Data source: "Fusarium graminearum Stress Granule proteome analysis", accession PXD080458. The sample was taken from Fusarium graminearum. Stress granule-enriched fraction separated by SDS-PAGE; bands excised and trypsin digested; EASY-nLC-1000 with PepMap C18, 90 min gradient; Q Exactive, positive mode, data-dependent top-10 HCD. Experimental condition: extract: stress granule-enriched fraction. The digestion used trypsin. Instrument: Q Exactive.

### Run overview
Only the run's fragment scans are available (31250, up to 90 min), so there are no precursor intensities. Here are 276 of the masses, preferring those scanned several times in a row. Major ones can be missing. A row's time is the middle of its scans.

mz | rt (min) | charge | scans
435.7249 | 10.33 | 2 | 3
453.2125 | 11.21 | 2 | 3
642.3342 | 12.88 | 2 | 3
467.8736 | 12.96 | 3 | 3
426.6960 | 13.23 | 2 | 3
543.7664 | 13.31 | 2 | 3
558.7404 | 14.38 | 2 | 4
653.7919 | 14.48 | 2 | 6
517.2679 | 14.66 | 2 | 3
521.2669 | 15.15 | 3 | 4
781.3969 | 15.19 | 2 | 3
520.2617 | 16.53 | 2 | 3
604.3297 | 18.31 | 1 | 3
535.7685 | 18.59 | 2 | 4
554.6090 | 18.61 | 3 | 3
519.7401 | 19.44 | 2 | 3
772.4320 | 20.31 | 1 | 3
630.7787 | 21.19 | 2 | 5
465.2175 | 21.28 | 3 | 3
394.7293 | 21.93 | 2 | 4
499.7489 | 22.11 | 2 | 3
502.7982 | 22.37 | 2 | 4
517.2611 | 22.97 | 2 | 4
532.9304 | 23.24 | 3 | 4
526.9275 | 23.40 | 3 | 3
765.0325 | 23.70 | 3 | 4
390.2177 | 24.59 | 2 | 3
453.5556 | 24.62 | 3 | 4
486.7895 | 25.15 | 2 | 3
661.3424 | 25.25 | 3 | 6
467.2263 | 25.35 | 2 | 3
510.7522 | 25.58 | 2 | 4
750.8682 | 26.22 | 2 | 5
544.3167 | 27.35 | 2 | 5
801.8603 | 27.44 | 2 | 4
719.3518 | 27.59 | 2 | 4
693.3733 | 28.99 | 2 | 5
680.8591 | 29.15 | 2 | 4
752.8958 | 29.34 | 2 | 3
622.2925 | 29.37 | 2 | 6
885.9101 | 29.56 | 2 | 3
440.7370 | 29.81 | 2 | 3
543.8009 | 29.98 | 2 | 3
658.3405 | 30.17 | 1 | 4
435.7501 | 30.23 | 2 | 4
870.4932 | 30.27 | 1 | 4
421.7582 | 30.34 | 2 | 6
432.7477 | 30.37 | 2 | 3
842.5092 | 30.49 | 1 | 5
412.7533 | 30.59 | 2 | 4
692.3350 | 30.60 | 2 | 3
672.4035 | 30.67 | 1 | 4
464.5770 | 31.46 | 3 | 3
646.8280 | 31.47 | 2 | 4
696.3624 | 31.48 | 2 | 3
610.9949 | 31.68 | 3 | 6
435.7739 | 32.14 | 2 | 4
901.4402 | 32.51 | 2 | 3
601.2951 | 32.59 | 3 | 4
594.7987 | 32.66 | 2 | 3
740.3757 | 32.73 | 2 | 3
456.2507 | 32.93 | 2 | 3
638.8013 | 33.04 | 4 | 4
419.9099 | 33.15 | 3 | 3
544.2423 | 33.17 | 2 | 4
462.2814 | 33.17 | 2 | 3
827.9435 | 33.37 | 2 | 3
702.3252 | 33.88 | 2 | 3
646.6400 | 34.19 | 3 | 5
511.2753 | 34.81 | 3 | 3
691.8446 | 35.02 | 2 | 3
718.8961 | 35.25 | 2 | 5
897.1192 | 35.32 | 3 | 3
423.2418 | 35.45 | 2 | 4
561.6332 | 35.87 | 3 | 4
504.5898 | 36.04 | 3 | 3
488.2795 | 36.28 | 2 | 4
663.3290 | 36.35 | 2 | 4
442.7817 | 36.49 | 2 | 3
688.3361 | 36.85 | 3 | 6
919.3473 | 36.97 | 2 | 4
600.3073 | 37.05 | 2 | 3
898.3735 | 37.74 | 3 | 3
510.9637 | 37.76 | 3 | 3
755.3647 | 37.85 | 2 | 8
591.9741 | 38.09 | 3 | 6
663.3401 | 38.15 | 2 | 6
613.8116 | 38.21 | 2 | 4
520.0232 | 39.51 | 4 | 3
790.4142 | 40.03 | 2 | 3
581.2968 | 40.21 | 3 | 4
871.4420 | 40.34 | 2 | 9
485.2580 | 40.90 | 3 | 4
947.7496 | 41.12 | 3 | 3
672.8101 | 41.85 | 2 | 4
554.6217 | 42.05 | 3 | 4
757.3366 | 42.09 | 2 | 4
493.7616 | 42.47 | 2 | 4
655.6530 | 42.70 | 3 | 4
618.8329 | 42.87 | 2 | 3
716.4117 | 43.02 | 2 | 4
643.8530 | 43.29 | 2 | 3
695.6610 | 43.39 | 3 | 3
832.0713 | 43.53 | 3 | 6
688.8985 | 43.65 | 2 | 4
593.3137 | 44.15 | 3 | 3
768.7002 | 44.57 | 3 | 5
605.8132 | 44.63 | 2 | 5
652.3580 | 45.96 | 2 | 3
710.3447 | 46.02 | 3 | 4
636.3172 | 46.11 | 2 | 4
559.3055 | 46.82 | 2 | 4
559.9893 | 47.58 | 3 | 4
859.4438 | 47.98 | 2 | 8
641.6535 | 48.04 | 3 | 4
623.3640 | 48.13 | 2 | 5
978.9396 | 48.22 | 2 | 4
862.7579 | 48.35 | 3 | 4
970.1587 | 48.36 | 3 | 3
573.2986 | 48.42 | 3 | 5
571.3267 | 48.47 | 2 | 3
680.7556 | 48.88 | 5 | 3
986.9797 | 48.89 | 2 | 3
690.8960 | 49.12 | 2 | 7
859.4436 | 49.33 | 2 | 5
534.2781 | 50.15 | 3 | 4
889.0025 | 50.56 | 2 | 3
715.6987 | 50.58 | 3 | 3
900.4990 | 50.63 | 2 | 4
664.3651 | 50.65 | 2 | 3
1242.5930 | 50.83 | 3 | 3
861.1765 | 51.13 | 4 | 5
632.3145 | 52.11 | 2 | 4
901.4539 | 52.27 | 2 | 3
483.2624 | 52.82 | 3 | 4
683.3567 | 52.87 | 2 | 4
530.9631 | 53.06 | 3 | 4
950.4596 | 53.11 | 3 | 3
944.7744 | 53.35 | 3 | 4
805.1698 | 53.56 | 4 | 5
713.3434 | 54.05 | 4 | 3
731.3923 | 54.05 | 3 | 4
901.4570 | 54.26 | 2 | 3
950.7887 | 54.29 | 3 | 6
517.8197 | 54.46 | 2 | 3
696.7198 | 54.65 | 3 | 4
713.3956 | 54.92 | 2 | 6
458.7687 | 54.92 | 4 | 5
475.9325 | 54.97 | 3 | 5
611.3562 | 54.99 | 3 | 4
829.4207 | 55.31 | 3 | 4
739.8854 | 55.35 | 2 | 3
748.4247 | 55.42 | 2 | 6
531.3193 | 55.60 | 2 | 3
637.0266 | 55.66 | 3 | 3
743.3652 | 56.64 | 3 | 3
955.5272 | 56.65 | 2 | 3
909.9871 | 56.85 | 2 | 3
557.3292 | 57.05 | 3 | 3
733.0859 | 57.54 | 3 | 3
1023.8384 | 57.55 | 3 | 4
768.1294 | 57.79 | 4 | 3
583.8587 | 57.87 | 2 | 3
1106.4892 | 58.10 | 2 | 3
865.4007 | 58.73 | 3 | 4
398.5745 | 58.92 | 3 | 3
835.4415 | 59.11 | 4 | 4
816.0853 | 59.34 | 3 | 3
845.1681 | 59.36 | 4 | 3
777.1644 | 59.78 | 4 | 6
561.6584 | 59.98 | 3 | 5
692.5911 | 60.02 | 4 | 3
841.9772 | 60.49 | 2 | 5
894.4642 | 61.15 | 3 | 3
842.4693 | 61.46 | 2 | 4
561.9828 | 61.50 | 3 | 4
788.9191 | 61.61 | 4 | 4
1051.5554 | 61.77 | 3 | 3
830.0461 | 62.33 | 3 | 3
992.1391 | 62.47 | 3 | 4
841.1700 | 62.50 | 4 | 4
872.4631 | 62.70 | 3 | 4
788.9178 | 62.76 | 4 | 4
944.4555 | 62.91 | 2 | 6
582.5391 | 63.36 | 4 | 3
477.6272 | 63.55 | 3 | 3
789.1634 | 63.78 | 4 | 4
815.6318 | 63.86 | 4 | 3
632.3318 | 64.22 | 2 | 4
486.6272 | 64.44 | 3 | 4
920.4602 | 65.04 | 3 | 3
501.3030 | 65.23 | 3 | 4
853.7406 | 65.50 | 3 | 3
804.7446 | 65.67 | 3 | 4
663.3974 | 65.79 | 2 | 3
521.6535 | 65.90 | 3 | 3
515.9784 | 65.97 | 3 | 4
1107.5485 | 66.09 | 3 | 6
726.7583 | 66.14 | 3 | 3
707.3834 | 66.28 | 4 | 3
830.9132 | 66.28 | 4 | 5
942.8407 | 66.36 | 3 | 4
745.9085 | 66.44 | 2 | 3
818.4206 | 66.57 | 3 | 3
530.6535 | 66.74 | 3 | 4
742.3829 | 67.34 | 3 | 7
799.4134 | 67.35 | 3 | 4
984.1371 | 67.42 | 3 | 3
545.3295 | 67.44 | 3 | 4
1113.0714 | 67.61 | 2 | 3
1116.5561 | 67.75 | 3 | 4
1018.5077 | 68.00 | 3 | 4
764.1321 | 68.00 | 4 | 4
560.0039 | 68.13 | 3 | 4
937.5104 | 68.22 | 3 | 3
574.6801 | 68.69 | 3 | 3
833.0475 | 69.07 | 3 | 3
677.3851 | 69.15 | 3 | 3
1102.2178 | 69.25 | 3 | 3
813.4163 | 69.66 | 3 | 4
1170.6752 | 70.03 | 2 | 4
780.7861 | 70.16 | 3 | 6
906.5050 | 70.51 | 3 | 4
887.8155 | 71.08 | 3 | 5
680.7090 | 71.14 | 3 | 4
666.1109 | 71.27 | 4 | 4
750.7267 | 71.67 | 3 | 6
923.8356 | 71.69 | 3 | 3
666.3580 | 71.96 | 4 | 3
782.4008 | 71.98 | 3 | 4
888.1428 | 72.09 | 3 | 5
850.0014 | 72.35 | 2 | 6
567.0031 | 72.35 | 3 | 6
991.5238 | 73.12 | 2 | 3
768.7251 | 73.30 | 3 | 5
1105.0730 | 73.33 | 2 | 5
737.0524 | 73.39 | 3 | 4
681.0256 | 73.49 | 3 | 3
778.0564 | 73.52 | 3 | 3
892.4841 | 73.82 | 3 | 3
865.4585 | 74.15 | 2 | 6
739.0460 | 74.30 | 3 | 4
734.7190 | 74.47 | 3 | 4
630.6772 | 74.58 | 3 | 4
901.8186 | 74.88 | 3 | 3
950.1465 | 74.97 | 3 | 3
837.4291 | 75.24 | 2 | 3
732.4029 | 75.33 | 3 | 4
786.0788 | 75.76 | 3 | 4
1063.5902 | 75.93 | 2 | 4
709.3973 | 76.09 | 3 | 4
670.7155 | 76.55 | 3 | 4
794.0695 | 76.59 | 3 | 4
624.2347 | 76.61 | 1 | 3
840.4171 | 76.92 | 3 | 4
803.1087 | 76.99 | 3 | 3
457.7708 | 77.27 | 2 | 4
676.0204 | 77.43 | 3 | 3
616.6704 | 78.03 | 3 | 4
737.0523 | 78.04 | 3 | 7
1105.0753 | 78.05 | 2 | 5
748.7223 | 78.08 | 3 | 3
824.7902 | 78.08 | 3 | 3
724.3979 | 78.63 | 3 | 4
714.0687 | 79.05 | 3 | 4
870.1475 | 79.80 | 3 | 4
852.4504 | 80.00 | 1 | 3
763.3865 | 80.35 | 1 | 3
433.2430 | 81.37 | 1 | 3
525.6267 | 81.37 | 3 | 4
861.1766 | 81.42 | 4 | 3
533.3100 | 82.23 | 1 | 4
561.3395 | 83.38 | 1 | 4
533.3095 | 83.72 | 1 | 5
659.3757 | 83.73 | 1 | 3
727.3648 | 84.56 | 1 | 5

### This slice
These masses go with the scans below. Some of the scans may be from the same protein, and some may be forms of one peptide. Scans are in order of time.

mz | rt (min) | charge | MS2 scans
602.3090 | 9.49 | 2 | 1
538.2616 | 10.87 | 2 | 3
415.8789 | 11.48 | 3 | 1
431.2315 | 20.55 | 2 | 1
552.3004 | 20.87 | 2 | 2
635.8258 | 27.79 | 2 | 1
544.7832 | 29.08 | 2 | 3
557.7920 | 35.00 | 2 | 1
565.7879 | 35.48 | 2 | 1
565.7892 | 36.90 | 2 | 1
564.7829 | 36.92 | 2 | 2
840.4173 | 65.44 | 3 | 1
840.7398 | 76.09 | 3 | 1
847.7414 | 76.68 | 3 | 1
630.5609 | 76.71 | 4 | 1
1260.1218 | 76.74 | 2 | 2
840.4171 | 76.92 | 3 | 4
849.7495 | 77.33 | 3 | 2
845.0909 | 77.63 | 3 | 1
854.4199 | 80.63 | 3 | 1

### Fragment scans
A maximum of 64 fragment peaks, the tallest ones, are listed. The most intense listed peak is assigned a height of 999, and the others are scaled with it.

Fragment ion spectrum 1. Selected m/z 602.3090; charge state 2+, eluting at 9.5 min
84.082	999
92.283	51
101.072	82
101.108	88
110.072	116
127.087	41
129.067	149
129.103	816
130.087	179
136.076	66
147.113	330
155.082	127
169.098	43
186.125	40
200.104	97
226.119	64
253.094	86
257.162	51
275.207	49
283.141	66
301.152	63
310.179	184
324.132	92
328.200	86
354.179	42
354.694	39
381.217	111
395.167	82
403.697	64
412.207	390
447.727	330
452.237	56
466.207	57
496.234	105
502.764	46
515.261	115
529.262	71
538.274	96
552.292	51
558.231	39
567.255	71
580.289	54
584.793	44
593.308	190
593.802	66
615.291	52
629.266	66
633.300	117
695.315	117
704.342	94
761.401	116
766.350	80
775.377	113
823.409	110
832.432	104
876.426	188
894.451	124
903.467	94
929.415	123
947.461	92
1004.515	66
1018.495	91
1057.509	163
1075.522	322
Likeliest peptide: KGAATAAHDAYK - 99%
Fragment annotation: 84.082 K-17 immonium | 129.103 y1-18 | 412.207 b9(2+) | 147.113 y1 | 447.727 b10(2+) | 1075.522 y11 | 593.308 precursor-18(2+) | 876.426 y8 | 310.179 y2 | 130.087 y1-17 | 1057.509 b11 | 129.067 int GA | 894.451 b10 | 633.300 y5 | 110.072 H immonium | 775.377 y7 | 381.217 y3 | 823.409 b9 | 200.104 int GAA | 704.342 y6 | 947.461 y9 | 324.132 int AHD | 1018.495 y10 | 101.108 a1 | 328.200 b4 | 253.094 int HD | 101.072 int GA-28 | 395.167 int AAHD | 529.262 b11(2+) | 136.076 Y immonium | 593.802 precursor-17(2+) | 403.697 b9-17(2+) | 301.152 int GAAT | 615.291 y5-18 | 257.162 b3 | 169.098 b2-17 | 186.125 b2 | 354.694 b8(2+)

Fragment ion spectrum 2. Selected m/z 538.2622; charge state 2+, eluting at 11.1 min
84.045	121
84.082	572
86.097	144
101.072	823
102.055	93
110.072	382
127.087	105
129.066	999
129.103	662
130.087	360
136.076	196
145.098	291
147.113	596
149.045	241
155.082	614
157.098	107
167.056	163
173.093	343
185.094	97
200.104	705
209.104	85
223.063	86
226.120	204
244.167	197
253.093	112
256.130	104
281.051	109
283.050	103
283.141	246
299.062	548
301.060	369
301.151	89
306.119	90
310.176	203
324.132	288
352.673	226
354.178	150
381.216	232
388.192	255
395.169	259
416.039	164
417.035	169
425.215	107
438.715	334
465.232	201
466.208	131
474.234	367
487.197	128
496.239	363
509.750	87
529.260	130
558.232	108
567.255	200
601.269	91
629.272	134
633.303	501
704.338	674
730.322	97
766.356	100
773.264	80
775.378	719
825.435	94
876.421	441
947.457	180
Relative to scan 1, this peptide measures about 128.09 Da lighter. Recurring here: that scan's y1, y2, y3, y5, y6, y7, y8 and y9. Moved by the same mass: scan 1's b3 to 129.066 (b2 here), b4 to 200.104 (b3 here), b10 to 766.356 (b9 here).
Likeliest peptide: GAATAAHDAYK - 99%
Fragment annotation: 129.066 b2 | 101.072 a2 | 775.378 y7 | 200.104 b3 | 704.338 y6 | 129.103 y1-18 | 155.082 int AT-18 | 147.113 y1 | 84.082 K-17 immonium | 633.303 y5 | 876.421 y8 | 110.072 H immonium | 474.234 y9(2+) | 496.239 y4 | 130.087 y1-17 | 173.093 int AT | 438.715 y8(2+) | 145.098 int AT-28 | 324.132 int AHD | 395.169 int AAHD | 388.192 y7(2+) | 283.141 b4-18 | 381.216 y3 | 352.673 y6(2+) | 310.176 y2 | 465.232 y9-18(2+) | 136.076 Y immonium | 947.457 y9 | 354.178 b5-18 | 529.260 precursor-18(2+) | 487.197 int HDAY | 253.093 int HD | 425.215 b6-18 | 766.356 b9 | 301.151 b4 | 509.750 y10(2+) | 209.104 int AH

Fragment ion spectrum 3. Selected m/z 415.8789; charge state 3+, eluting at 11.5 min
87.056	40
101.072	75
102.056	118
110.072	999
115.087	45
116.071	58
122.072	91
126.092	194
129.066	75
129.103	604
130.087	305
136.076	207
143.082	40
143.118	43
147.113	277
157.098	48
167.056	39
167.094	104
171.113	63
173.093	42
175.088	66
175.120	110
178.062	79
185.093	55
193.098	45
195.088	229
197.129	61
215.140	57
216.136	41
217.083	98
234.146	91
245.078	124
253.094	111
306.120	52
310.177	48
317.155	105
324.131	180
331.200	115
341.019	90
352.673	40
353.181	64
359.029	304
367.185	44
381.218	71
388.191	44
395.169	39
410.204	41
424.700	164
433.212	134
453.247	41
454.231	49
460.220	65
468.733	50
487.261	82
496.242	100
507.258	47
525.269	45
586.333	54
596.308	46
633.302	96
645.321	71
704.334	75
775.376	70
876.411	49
Relative to scan 1, the neutral mass is about 42.01 Da heavier. Recurring here: scan 1's y1, y2, y3, y5, y6 and y7. Shifted by that mass, divided by the ion's charge: that scan's b9(2+) to 433.212, b10(2+) to 468.733.
Likeliest peptide: (+42.01)-KGAATAAHDAYK - 90%
Fragment annotation: 110.072 H immonium | 129.103 y1-18 | 130.087 y1-17 | 147.113 y1 | 136.076 Y immonium | 324.131 int AHD | 424.700 b9-17(2+) | 433.212 b9(2+) | 253.094 int HD | 317.155 y5(2+) | 496.242 y4 | 633.302 y5 | 704.334 y6 | 101.072 int GA-28 | 129.066 int GA | 381.218 y3 | 775.376 y7 | 460.220 b10-17(2+) | 353.181 b4-17 | 171.113 b1 | 468.733 b10(2+) | 454.231 b5-17 | 310.177 y2 | 596.308 b7-17 | 525.269 b6-17 | 115.087 int AA-28 | 388.191 y7(2+) | 367.185 b8-17(2+) | 143.118 a1 | 173.093 int AT | 453.247 b5-18 | 410.204 precursor-17(3+) | 143.082 int AA | 352.673 y6(2+) | 395.169 int AAHD

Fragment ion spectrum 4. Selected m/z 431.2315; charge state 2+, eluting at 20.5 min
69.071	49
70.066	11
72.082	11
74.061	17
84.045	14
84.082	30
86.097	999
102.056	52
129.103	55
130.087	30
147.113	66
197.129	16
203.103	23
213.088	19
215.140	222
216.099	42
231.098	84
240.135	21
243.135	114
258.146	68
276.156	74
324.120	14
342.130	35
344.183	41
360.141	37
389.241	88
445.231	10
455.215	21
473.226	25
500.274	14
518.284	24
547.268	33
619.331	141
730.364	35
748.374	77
Likeliest peptide: IETELEK - 99%
Fragment annotation: 86.097 L/I immonium | 215.140 a2 | 619.331 y5 | 243.135 b2 | 389.241 y3 | 231.098 int ET | 748.374 y6 | 276.156 y2 | 258.146 y2-18 | 147.113 y1 | 129.103 y1-18 | 102.056 E immonium | 344.183 b3 | 360.141 int ETE | 730.364 y6-18 | 342.130 int ETE-18 | 84.082 K-17 immonium | 130.087 y1-17 | 473.226 b4 | 518.284 y4 | 203.103 int ET-28 | 455.215 b4-18 | 213.088 int ET-18 | 74.061 T immonium | 84.045 E-18 immonium | 500.274 y4-18 | 445.231 a4

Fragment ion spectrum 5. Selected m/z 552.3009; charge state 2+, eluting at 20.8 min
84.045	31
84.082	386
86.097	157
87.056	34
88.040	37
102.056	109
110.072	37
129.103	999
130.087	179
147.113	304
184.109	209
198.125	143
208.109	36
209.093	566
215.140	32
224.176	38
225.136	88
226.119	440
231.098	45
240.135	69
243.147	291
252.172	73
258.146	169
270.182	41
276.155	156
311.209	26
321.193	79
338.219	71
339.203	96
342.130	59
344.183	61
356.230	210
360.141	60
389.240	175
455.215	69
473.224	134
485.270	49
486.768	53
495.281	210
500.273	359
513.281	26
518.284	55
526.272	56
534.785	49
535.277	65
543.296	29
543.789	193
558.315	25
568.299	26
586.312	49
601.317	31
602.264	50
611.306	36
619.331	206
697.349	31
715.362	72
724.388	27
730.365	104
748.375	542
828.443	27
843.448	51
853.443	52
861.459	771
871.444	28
Against scan 4, this peptide measures about 242.14 Da heavier. The peaks in common include scan 4's y1, y2, y3, y4, y5 and y6. Shifted by that mass: scan 4's b2 to 485.270 (b4 here), b4 to 715.362 (b6 here).
Likeliest peptide: NKIETELEK - 99%
Fragment annotation: 129.103 y1-18 | 861.459 y7 | 748.375 y6 | 226.119 b2-17 | 84.082 K-17 immonium | 500.273 y4-18 | 147.113 y1 | 243.147 b2 | 356.230 b3 | 495.281 y8(2+) | 619.331 y5 | 543.789 precursor-17(2+) | 130.087 y1-17 | 389.240 y3 | 258.146 y2-18 | 86.097 L/I immonium | 276.155 y2 | 473.224 int IETE | 102.056 E immonium | 730.365 y6-18 | 339.203 b3-17 | 225.136 b2-18 | 715.362 b6 | 338.219 b3-18 | 344.183 int IET | 360.141 int ETE | 342.130 int ETE-18 | 518.284 y4 | 486.768 y8-17(2+) | 843.448 y7-18 | 485.270 b4 | 231.098 int ET | 87.056 a1 | 697.349 b6-18 | 84.045 E-18 immonium | 601.317 y5-18 | 543.296 precursor-18(2+) | 828.443 b7

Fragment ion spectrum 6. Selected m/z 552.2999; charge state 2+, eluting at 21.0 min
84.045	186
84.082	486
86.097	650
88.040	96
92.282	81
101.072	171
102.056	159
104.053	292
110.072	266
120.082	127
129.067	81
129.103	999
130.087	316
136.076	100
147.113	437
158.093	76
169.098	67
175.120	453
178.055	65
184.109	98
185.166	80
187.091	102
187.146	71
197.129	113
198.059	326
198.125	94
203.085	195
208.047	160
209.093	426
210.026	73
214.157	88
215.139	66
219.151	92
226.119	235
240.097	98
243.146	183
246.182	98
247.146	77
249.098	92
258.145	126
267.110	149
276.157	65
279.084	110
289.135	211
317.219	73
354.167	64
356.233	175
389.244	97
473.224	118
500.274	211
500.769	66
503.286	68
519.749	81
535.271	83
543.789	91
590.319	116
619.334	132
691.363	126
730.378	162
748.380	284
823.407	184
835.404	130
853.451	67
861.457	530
The same precursor as scan 5 and at about the same time. Recurring here: scan 5's b2, b3, y1, y2, y3, y5, y6 and y7.
Likeliest peptide: NKIETELEK - 99%
Fragment annotation: 129.103 y1-18 | 86.097 L/I immonium | 861.457 y7 | 84.082 K-17 immonium | 147.113 y1 | 130.087 y1-17 | 748.380 y6 | 226.119 b2-17 | 500.274 y4-18 | 84.045 E-18 immonium | 243.146 b2 | 356.233 b3 | 730.378 y6-18 | 102.056 E immonium | 619.334 y5 | 258.145 y2-18 | 473.224 int IETE | 389.244 y3 | 543.789 precursor-17(2+) | 276.157 y2
Likely co-fragmented peptide: MM(+15.99)MTSGEAVK (2+, m/z 550.74): 246.182 y2 | 279.084 b2 | 317.219 y3 | 503.286 y5 | 590.319 y6 | 691.363 y7

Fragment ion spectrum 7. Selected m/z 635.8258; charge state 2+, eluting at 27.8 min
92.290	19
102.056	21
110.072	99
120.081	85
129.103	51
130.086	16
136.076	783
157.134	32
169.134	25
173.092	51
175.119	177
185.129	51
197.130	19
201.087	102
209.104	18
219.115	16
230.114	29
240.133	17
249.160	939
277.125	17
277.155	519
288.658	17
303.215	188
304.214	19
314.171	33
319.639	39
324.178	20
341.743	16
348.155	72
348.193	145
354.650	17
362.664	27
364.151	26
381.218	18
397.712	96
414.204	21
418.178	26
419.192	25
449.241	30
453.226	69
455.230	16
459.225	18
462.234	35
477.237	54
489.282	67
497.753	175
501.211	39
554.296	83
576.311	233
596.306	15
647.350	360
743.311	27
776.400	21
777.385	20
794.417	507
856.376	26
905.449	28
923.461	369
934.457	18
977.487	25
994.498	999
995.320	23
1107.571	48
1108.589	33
Likeliest peptide: YLAEFASGEKR - 99%
Fragment annotation: 994.498 y9 | 249.160 a2 | 136.076 Y immonium | 277.155 b2 | 794.417 y7 | 923.461 y8 | 647.350 y6 | 576.311 y5 | 303.215 y2 | 175.119 y1 | 497.753 y9(2+) | 348.193 b3 | 201.087 int AE | 397.712 y7(2+) | 120.081 F immonium | 554.296 y10(2+) | 348.155 int AEF | 453.226 y8-18(2+) | 489.282 y4 | 477.237 b4 | 185.129 int LA | 173.092 int AE-28 | 462.234 y8(2+) | 314.171 int LAE | 157.134 int LA-28 | 449.241 a4 | 905.449 y8-18 | 419.192 int AEFA | 102.056 E immonium | 776.400 y7-18 | 324.178 y6(2+) | 777.385 y7-17 | 459.225 b4-18 | 288.658 y5(2+) | 219.115 int FA

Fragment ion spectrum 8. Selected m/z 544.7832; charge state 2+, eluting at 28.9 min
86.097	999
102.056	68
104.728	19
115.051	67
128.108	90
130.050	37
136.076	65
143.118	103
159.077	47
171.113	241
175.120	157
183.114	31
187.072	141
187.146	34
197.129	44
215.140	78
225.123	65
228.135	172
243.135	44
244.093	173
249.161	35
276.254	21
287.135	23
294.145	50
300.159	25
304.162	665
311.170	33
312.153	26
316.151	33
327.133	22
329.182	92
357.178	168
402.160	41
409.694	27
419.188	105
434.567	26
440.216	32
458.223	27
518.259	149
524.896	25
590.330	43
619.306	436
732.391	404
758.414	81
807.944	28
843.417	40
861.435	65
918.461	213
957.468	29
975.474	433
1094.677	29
Likeliest peptide: LGGELTVDER - 99%
Fragment annotation: 86.097 L/I immonium | 304.162 y2 | 619.306 y5 | 975.474 y9 | 732.391 y6 | 171.113 b2 | 918.461 y8 | 244.093 int GGE | 228.135 b3 | 357.178 b4 | 175.120 y1 | 518.259 y4 | 187.072 int GE | 419.188 y3 | 143.118 a2 | 329.182 a4 | 215.140 int LT | 102.056 E immonium | 115.051 int GG | 225.123 int EL-18 | 861.435 y7 | 159.077 int GE-28 | 197.129 int LT-18 | 243.135 int EL | 402.160 y3-17 | 843.417 y7-18 | 187.146 int LT-28 | 316.151 int TVD | 957.468 y9-18 | 300.159 int GEL | 287.135 y2-17

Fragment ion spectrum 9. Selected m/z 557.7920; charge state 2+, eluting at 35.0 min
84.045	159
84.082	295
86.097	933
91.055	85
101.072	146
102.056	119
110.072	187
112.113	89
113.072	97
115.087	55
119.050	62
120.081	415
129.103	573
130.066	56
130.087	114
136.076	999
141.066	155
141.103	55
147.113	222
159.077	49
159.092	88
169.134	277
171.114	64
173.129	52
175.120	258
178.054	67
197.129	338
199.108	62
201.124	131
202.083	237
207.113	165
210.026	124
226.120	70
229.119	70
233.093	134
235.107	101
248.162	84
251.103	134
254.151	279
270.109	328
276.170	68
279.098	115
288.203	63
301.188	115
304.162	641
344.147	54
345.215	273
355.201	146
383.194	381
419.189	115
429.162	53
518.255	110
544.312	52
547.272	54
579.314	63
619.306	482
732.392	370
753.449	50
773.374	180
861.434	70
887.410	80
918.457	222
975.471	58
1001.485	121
Against scan 8, this peptide measures about 26.02 Da heavier. Recurring here: that scan's y2, y3, y4, y5, y6, y7, y8 and y9. Moved by the same mass: scan 8's b2 to 197.129, b3 to 254.151, b4 to 383.194.
Likeliest peptide: (+26.02)-LGGELTVDER - 85%
Fragment annotation: 86.097 L/I immonium | 304.162 y2 | 619.306 y5 | 383.194 b4 | 732.392 y6 | 197.129 b2 | 254.151 b3 | 169.134 a2 | 175.120 y1 | 918.457 y8 | 84.045 E-18 immonium | 355.201 a4 | 102.056 E immonium | 419.189 y3 | 518.255 y4 | 112.113 a1 | 861.434 y7 | 579.314 b6-18 | 975.471 y9 | 344.147 int VDE

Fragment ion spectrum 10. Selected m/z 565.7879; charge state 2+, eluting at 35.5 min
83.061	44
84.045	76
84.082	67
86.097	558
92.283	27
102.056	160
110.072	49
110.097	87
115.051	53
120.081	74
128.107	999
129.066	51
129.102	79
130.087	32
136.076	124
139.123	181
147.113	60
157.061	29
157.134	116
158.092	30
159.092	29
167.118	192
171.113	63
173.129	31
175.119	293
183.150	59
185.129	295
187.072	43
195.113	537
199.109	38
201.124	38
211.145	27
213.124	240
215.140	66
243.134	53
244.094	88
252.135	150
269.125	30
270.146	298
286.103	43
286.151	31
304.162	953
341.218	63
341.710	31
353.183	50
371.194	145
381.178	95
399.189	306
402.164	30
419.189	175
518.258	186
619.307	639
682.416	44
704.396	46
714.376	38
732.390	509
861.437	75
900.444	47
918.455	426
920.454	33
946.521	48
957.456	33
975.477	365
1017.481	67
Compared with scan 8, this peptide measures about 42.01 Da heavier. Shared peaks include that scan's y2, y3, y4, y5, y6, y7, y8 and y9. Shifted by that mass: that scan's b2 to 213.124, b3 to 270.146, b4 to 399.189.
Likeliest peptide: (+42.01)-LGGELTVDER - 75%
Fragment annotation: 128.107 a1 | 304.162 y2 | 619.307 y5 | 86.097 L/I immonium | 195.113 b2-18 | 732.390 y6 | 918.455 y8 | 975.477 y9 | 399.189 b4 | 270.146 b3 | 185.129 a2 | 175.119 y1 | 213.124 b2 | 518.258 y4 | 419.189 y3 | 102.056 E immonium | 252.135 b3-18 | 371.194 a4 | 381.178 b4-18 | 244.094 int GGE | 84.045 E-18 immonium | 861.437 y7 | 215.140 int LT | 115.051 int GG | 243.134 int EL | 900.444 y8-18 | 187.072 int GE | 201.124 int TV | 714.376 y6-18 | 286.151 y2-18 | 173.129 int TV-28 | 158.092 y1-17 | 402.164 y3-17

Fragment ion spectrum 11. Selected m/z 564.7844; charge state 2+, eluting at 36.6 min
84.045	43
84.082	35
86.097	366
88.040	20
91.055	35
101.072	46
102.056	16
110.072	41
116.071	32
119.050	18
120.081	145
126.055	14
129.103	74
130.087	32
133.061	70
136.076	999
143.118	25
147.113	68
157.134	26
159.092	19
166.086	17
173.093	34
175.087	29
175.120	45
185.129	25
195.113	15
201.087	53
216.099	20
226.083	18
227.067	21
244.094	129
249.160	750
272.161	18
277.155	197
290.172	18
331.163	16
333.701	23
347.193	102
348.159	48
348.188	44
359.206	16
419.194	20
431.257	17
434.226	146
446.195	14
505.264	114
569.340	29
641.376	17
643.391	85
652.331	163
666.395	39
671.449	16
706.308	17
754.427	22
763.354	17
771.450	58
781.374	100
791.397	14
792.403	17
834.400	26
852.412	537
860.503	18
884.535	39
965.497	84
Relative to scan 7, this peptide measures about 142.08 Da lighter. Recurring here: scan 7's b2 and b3. Shifted by that mass: that scan's y4 to 347.193 (y3 here), y5 to 434.226 (y4 here), y6 to 505.264 (y5 here), y7 to 652.331 (y6 here), y8 to 781.374 (y7 here).
Likeliest peptide: YLAEFASGE(+14.02)K - 90%
Fragment annotation: 136.076 Y immonium | 249.160 a2 | 852.412 y8 | 86.097 L/I immonium | 277.155 b2 | 652.331 y6 | 434.226 y4 | 120.081 F immonium | 505.264 y5 | 347.193 y3 | 781.374 y7 | 965.497 y9 | 129.103 y1-18 | 147.113 y1 | 201.087 int AE | 348.159 int AEF | 348.188 b3 | 84.045 E-18 immonium | 84.082 K-17 immonium | 173.093 int AE-28 | 130.087 y1-17 | 157.134 int LA-28 | 834.400 y8-18 | 185.129 int LA | 419.194 int AEFA | 216.099 int ASG | 272.161 y2-18 | 290.172 y2 | 102.056 E immonium

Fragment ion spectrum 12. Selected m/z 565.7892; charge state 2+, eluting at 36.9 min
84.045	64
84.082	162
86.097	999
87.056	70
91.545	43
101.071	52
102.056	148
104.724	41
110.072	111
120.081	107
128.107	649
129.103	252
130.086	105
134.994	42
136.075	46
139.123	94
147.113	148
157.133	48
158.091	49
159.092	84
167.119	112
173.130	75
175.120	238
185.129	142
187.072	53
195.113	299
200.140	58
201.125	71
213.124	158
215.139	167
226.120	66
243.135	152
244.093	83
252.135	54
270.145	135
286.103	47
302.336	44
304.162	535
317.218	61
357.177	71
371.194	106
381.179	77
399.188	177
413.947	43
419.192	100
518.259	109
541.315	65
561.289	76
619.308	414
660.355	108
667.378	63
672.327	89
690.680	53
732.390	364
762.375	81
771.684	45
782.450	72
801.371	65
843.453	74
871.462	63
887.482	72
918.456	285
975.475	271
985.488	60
Relative to scan 8, this peptide measures about 42.01 Da heavier. Recurring here: scan 8's y1, y2, y3, y4, y5, y6, y8 and y9. Moved by the same mass: scan 8's b2 to 213.124, b3 to 270.145, b4 to 399.188.
Likeliest peptide: (+42.01)-LGGELTVDER - 85%
Fragment annotation: 86.097 L/I immonium | 128.107 a1 | 304.162 y2 | 619.308 y5 | 732.390 y6 | 195.113 b2-18 | 918.456 y8 | 975.475 y9 | 175.120 y1 | 399.188 b4 | 215.139 int LT | 213.124 b2 | 243.135 int EL | 102.056 E immonium | 185.129 a2 | 270.145 b3 | 518.259 y4 | 371.194 a4 | 419.192 y3 | 244.093 int GGE | 381.179 b4-18 | 173.130 int TV-28 | 201.125 int TV | 357.177 int GGEL | 84.045 E-18 immonium | 252.135 b3-18 | 187.072 int GE | 158.091 y1-17

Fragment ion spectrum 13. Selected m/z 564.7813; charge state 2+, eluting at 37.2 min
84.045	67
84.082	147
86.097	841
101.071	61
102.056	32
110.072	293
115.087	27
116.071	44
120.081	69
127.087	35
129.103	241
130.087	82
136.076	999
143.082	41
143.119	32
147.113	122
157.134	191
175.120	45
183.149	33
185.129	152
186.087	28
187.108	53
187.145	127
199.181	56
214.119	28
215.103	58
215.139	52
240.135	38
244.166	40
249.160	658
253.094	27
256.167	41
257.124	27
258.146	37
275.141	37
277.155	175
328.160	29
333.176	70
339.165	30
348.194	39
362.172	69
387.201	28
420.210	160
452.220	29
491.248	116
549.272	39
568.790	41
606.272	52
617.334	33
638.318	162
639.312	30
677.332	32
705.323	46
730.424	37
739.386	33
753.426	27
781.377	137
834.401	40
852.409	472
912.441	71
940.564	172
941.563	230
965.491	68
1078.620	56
The same precursor as scan 11. A modification may sit on another residue here, which would move the fragments between the two sites. Shared peaks include scan 11's b2, b3, y1, y7, y8 and y9.
Likeliest peptide: YLAE(+14.02)FASGEK - 90%
Fragment annotation: 136.076 Y immonium | 86.097 L/I immonium | 249.160 a2 | 852.409 y8 | 129.103 y1-18 | 157.134 int LA-28 | 277.155 b2 | 638.318 b5 | 420.210 y4 | 185.129 int LA | 84.082 K-17 immonium | 781.377 y7 | 147.113 y1 | 491.248 b4 | 130.087 y1-17 | 333.176 y3 | 120.081 F immonium | 362.172 int AE(+14.02)F | 965.491 y9 | 84.045 E-18 immonium | 215.103 int AE(+14.02) | 187.108 int AE(+14.02)-28 | 834.401 y8-18 | 348.194 b3 | 258.146 y2-18 | 102.056 E immonium

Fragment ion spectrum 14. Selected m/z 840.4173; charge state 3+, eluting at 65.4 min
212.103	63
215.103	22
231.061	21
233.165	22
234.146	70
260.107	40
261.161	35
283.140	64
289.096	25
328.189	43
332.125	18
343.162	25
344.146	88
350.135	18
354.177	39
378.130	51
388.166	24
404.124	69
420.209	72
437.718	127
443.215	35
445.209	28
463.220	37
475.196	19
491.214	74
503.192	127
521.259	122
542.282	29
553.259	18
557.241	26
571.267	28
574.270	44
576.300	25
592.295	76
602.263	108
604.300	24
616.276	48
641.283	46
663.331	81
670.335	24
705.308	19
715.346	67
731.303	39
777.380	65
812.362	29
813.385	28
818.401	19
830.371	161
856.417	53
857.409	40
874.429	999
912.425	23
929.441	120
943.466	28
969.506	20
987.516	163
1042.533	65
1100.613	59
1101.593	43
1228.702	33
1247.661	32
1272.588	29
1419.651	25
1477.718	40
Likeliest peptide: VC(+57.02)QDVLDVLDDFLIPNAATGESK - 99%
Fragment annotation: 874.429 y9 | 987.516 y10 | 830.371 b7 | 437.718 y9(2+) | 503.192 b4 | 521.259 y5 | 929.441 b8 | 602.263 b5 | 344.146 int LDD | 663.331 y7 | 592.295 y6 | 491.214 int LDDF | 420.209 y4 | 234.146 y2 | 404.124 int C(+57.02)QD | 715.346 b6 | 1042.533 b9 | 777.380 y8 | 283.140 int PNA | 212.103 int PN | 856.417 y9-18 | 378.130 int DDF | 574.270 a5 | 328.189 int DVL | 1477.718 y14 | 260.107 b2 | 857.409 y9-17 | 354.177 int PNAA | 261.161 int FL | 443.215 int DVLD | 1247.661 y12 | 542.282 y11-17(2+) | 1272.588 b11 | 812.362 b7-18 | 289.096 int C(+57.02)Q | 343.162 int QDV | 1419.651 b12 | 388.166 b3 | 912.425 b8-17 | 215.103 int DV | 233.165 int FL-28 | 231.061 int DD | 969.506 y10-18 | 475.196 a4

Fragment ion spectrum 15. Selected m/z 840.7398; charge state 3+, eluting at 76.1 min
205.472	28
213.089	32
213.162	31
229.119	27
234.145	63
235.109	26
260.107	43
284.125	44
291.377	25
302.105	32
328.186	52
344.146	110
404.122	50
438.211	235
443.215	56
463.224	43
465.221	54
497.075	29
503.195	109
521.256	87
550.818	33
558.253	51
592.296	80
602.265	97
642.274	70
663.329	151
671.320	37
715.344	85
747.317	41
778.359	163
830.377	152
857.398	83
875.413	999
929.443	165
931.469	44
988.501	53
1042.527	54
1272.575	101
Against scan 14, the neutral mass is about 0.97 Da heavier. The peaks in common include scan 14's b7, b8, b9, b11, y2, y5, y6 and y7. Moved by the same mass, divided by the ion's charge: that scan's y8 to 778.359, y9 to 875.413, y9(2+) to 438.211, y10 to 988.501.
Likeliest peptide: VC(+57.02)QDVLDVLDDFLIPN(+0.98)AATGESK - 90%
Fragment annotation: 875.413 y9 | 438.211 y9(2+) | 929.443 b8 | 778.359 y8 | 830.377 b7 | 663.329 y7 | 344.146 int LDD | 503.195 b4 | 1272.575 b11 | 602.265 b5 | 521.256 y5 | 715.344 b6 | 857.398 y9-18 | 592.296 y6 | 234.145 y2 | 443.215 int DVLD | 1042.527 b9 | 988.501 y10 | 328.186 int DVL | 404.122 int C(+57.02)QD | 284.125 int PN(+0.98)A | 260.107 b2 | 213.089 int PN(+0.98) | 213.162 int VL | 229.119 int LD

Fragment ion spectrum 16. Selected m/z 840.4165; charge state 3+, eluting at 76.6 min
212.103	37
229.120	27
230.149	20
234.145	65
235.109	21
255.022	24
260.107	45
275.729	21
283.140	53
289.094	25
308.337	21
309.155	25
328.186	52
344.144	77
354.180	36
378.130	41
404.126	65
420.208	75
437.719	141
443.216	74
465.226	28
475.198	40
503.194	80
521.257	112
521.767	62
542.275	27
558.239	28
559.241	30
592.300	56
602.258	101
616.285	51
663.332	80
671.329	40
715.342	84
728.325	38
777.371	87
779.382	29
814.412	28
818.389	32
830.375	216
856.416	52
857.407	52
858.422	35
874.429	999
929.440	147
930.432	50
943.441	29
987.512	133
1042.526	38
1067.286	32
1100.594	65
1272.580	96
The same precursor as scan 14, but 11 min later. Shared peaks include scan 14's y4, y5, y6, y7, y8, y9, y9(2+) and y10.
Likeliest peptide: VC(+57.02)QDVLDVLDDFLIPNAATGESK - 99%
Fragment annotation: 874.429 y9 | 830.375 b7 | 929.440 b8 | 437.719 y9(2+) | 987.512 y10 | 521.257 y5 | 602.258 b5 | 1272.580 b11 | 777.371 y8 | 715.342 b6 | 663.332 y7 | 503.194 b4 | 344.144 int LDD | 420.208 y4 | 443.216 int DVLD | 1100.594 y11 | 234.145 y2 | 404.126 int C(+57.02)QD | 592.300 y6 | 283.140 int PNA | 856.416 y9-18 | 857.407 y9-17 | 328.186 int DVL | 260.107 b2 | 378.130 int DDF | 475.198 a4 | 1042.526 b9 | 212.103 int PN | 354.180 int PNAA | 229.120 int LD

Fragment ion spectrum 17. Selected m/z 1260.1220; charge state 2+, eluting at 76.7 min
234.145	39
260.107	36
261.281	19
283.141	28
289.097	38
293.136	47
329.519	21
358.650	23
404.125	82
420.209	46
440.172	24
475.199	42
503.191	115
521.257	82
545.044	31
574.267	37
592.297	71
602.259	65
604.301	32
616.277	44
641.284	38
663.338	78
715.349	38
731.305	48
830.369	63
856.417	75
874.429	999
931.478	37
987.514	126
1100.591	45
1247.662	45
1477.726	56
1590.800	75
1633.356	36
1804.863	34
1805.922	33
Same neutral mass as scan 14, in a different charge state, but 11 min later. Recurring here: that scan's y4, y5, y6, y7, y9, y10, y12 and y14.
Likeliest peptide: VC(+57.02)QDVLDVLDDFLIPNAATGESK - 99%
Fragment annotation: 874.429 y9 | 987.514 y10 | 503.191 b4 | 404.125 int C(+57.02)QD | 521.257 y5 | 663.338 y7 | 856.417 y9-18 | 1590.800 y15 | 592.297 y6 | 602.259 b5 | 830.369 b7 | 1477.726 y14 | 420.209 y4 | 1100.591 y11 | 1247.662 y12 | 475.199 a4 | 234.145 y2 | 289.097 int C(+57.02)Q | 715.349 b6 | 574.267 a5 | 260.107 b2 | 283.141 int PNA

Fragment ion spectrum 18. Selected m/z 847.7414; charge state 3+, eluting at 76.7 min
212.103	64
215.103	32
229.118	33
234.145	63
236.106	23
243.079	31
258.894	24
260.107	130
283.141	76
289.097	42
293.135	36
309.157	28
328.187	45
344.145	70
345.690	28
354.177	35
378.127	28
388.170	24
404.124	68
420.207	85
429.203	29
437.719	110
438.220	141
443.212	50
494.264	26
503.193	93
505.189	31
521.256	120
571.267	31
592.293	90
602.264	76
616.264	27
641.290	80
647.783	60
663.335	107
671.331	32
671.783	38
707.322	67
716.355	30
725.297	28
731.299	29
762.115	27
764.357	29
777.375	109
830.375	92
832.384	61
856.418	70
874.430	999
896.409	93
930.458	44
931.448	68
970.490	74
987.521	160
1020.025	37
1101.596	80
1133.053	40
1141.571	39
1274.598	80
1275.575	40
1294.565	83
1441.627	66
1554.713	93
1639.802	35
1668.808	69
Relative to scan 14, this peptide measures about 21.97 Da heavier. The peaks in common include that scan's y4, y5, y6, y7, y8, y9, y9(2+) and y10. Moved by the same mass: that scan's b11 to 1294.565, b12 to 1441.627.
Likeliest peptide: VC(+57.02)QDVLDVLDDFLIPNAATGESK plus a sodium ion in place of a proton (+21.982 Da), site not determined - 90%
Fragment annotation: 874.430 y9 | 987.521 y10 | 260.107 b2 | 521.256 y5 | 437.719 y9(2+) | 777.375 y8 | 663.335 y7 | 503.193 b4 | 1554.713 b13 | 830.375 b7 | 592.293 y6 | 420.207 y4 | 1294.565 b11 | 602.264 b5 | 283.141 int PNA | 970.490 y18(2+) | 856.418 y16(2+) | 404.124 int C(+57.02)QD | 1441.627 b12 | 212.103 int PN | 234.145 y2 | 443.212 int DVLD | 328.187 int DVL | 289.097 int C(+57.02)Q | 1133.053 y21-17(2+) | 1141.571 y21(2+) | 1020.025 y19(2+) | 354.177 int PNAA | 229.118 int LD | 215.103 int DV | 429.203 y9-17(2+) | 494.264 y10(2+) | 388.170 b3

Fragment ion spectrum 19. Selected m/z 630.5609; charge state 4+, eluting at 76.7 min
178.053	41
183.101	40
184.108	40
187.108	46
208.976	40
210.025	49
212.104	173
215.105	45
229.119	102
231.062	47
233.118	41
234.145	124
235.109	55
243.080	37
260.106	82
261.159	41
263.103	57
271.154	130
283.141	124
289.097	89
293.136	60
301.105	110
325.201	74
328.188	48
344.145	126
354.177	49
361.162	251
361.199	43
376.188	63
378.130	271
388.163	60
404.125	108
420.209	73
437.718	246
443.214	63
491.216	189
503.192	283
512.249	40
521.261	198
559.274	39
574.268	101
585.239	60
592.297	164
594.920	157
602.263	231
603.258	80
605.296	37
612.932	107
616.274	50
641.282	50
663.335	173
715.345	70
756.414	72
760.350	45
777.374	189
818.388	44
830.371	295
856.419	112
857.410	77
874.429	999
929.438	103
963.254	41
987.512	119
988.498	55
Same neutral mass as scan 16, at another charge and at about the same time. The peaks in common include that scan's y4, y5, y6, y7, y8, y9, y9(2+) and y10.
Likeliest peptide: VC(+57.02)QDVLDVLDDFLIPNAATGESK - 99%
Fragment annotation: 874.429 y9 | 830.371 b7 | 503.192 b4 | 378.130 int DDF | 437.718 y9(2+) | 602.263 b5 | 521.261 y5 | 491.216 int LDDF | 777.374 y8 | 212.104 int PN | 663.335 y7 | 592.297 y6 | 344.145 int LDD | 234.145 y2 | 283.141 int PNA | 987.512 y10 | 856.419 y9-18 | 404.125 int C(+57.02)QD | 929.438 b8 | 229.119 int LD | 574.268 a5 | 289.097 int C(+57.02)Q | 260.106 b2 | 857.410 y9-17 | 420.209 y4 | 715.345 b6 | 443.214 int DVLD | 376.188 int DFL | 388.163 b3 | 585.239 b5-17 | 263.103 int DF | 235.109 int DF-28 | 354.177 int PNAA | 328.188 int DVL | 231.062 int DD | 187.108 int DV-28 | 760.350 y8-17 | 215.105 int DV | 261.159 int FL | 184.108 int PN-28 | 512.249 int PNAATG

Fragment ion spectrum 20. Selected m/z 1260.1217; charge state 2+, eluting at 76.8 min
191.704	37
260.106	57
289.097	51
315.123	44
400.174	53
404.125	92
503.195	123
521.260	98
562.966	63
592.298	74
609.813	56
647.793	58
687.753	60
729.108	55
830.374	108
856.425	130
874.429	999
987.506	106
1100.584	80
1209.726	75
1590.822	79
The same precursor as scan 17 and at about the same time. Recurring here: that scan's b4, b7, y5, y6, y9, y10, y11 and y15.
Likeliest peptide: VC(+57.02)QDVLDVLDDFLIPNAATGESK - 90%
Fragment annotation: 874.429 y9 | 856.425 y9-18 | 503.195 b4 | 830.374 b7 | 987.506 y10 | 521.260 y5 | 404.125 int C(+57.02)QD | 1100.584 y11 | 1590.822 y15 | 592.298 y6 | 260.106 b2 | 289.097 int C(+57.02)Q

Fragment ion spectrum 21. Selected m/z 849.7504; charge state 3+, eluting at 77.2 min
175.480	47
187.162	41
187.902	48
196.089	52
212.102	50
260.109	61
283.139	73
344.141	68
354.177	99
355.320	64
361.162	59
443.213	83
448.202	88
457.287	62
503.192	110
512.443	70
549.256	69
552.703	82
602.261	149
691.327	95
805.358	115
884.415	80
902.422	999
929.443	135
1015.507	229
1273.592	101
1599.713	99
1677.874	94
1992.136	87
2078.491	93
Likeliest peptide: VC(+57.02)QDVLDVLDDFLIPNAATGES(+27.99)K - 35%
Fragment annotation: 902.422 y9 | 1015.507 y10 | 602.261 b5 | 929.443 b8 | 503.192 b4 | 354.177 int PNAA | 691.327 y7 | 448.202 y4 | 443.213 int DVLD | 884.415 y9-18 | 283.139 int PNA | 549.256 y5 | 260.109 b2 | 212.102 int PN

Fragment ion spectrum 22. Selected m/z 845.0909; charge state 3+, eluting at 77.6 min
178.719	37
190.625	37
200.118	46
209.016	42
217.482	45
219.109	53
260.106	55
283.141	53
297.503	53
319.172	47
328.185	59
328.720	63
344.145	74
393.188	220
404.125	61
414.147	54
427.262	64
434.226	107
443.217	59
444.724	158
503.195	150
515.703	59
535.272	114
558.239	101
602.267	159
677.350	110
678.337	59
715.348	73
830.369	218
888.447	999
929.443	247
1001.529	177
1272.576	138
Against scan 14, the neutral mass is about 14.02 Da heavier. Recurring here: that scan's b2, b4, b5, b6, b7, b8 and b11. Moved by the same mass, divided by the ion's charge: scan 14's y4 to 434.226, y5 to 535.272, y7 to 677.350, y9 to 888.447, y9(2+) to 444.724.
Likeliest peptide: VC(+57.02)QDVLDVLDDFLIPNAATGE(+14.02)SK - 85%
Fragment annotation: 888.447 y9 | 929.443 b8 | 830.369 b7 | 1001.529 y10 | 602.267 b5 | 444.724 y9(2+) | 503.195 b4 | 1272.576 b11 | 535.272 y5 | 677.350 y7 | 434.226 y4 | 344.145 int LDD | 715.348 b6 | 404.125 int C(+57.02)QD | 443.217 int DVLD | 328.185 int DVL | 260.106 b2 | 283.141 int PNA

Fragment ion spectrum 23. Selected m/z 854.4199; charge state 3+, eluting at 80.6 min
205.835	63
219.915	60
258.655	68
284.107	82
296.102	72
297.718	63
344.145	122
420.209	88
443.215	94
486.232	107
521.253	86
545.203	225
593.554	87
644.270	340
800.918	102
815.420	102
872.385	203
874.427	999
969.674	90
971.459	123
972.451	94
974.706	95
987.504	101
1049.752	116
Likeliest peptide: (+42.01)-VC(+57.02)QDVLDVLDDFLIPNAATGESK - 40%
Fragment annotation: 874.427 y9 | 644.270 b5 | 545.203 b4 | 872.385 b7 | 971.459 b8 | 344.145 int LDD | 987.504 y10 | 443.215 int DVLD | 420.209 y4 | 521.253 y5 | 284.107 b2-18

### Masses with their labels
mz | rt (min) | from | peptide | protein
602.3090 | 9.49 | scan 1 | KGAATAAHDAYK | 14-3-3 domain-containing protein (A0A4E9ECY4)
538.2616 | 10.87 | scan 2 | GAATAAHDAYK | 14-3-3 domain-containing protein (A0A4E9ECY4)
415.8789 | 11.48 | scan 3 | (+42.01)-KGAATAAHDAYK | 14-3-3 domain-containing protein (A0A4E9ECY4)
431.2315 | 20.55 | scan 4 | IETELEK | 14-3-3 domain-containing protein (A0A4E9ECY4)
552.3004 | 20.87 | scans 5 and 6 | NKIETELEK | 14-3-3 domain-containing protein (A0A4E9ECY4)
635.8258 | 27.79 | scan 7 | YLAEFASGEKR | 14-3-3 domain-containing protein (A0A4E9ECY4)
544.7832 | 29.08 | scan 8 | LGGELTVDER | 14-3-3 domain-containing protein (A0A4E9ECY4)
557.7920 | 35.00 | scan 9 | (+26.02)-LGGELTVDER | 14-3-3 domain-containing protein (A0A4E9ECY4)
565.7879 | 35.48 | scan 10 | (+42.01)-LGGELTVDER (uncertain) | 14-3-3 domain-containing protein (A0A4E9ECY4), if the peptide is right
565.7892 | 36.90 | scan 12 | (+42.01)-LGGELTVDER | 14-3-3 domain-containing protein (A0A4E9ECY4)
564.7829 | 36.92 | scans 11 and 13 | YLAEFASGE(+14.02)K | 14-3-3 domain-containing protein (A0A4E9ECY4)
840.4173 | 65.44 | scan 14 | VC(+57.02)QDVLDVLDDFLIPNAATGESK | 14-3-3 domain-containing protein (A0A4E9ECY4)
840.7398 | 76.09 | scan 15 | VC(+57.02)QDVLDVLDDFLIPN(+0.98)AATGESK | 14-3-3 domain-containing protein (A0A4E9ECY4)
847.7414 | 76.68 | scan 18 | VC(+57.02)QDVLDVLDDFLIPNAATGESK with a sodium ion in place of a proton (+21.982 Da) (unlocalised) | 14-3-3 domain-containing protein (A0A4E9ECY4)
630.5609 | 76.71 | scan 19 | VC(+57.02)QDVLDVLDDFLIPNAATGESK | 14-3-3 domain-containing protein (A0A4E9ECY4)
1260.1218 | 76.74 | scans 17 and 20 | VC(+57.02)QDVLDVLDDFLIPNAATGESK | 14-3-3 domain-containing protein (A0A4E9ECY4)
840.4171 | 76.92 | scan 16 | VC(+57.02)QDVLDVLDDFLIPNAATGESK | 14-3-3 domain-containing protein (A0A4E9ECY4)
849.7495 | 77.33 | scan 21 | VC(+57.02)QDVLDVLDDFLIPNAATGES(+27.99)K (only a guess) | 14-3-3 domain-containing protein (A0A4E9ECY4), if the peptide is right
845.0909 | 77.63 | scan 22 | VC(+57.02)QDVLDVLDDFLIPNAATGE(+14.02)SK | 14-3-3 domain-containing protein (A0A4E9ECY4)
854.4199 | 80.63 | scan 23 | (+42.01)-VC(+57.02)QDVLDVLDDFLIPNAATGESK (only a guess) | 14-3-3 domain-containing protein (A0A4E9ECY4), if the peptide is right

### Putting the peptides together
- Scans 1, 2, 3, 4, 5, 6, 7, 8, 9, 11, 12, 13, 14, 15, 16, 17, 18, 19, 20 and 22: 8 peptides of 14-3-3 domain-containing protein (FUG_LOCUS257635, A0A4E9ECY4, Gibberella zeae). These scans cover residues 52-61, 106-137 and 150-172 of its 291 residues. Scans 10, 21 and 23 may belong here too.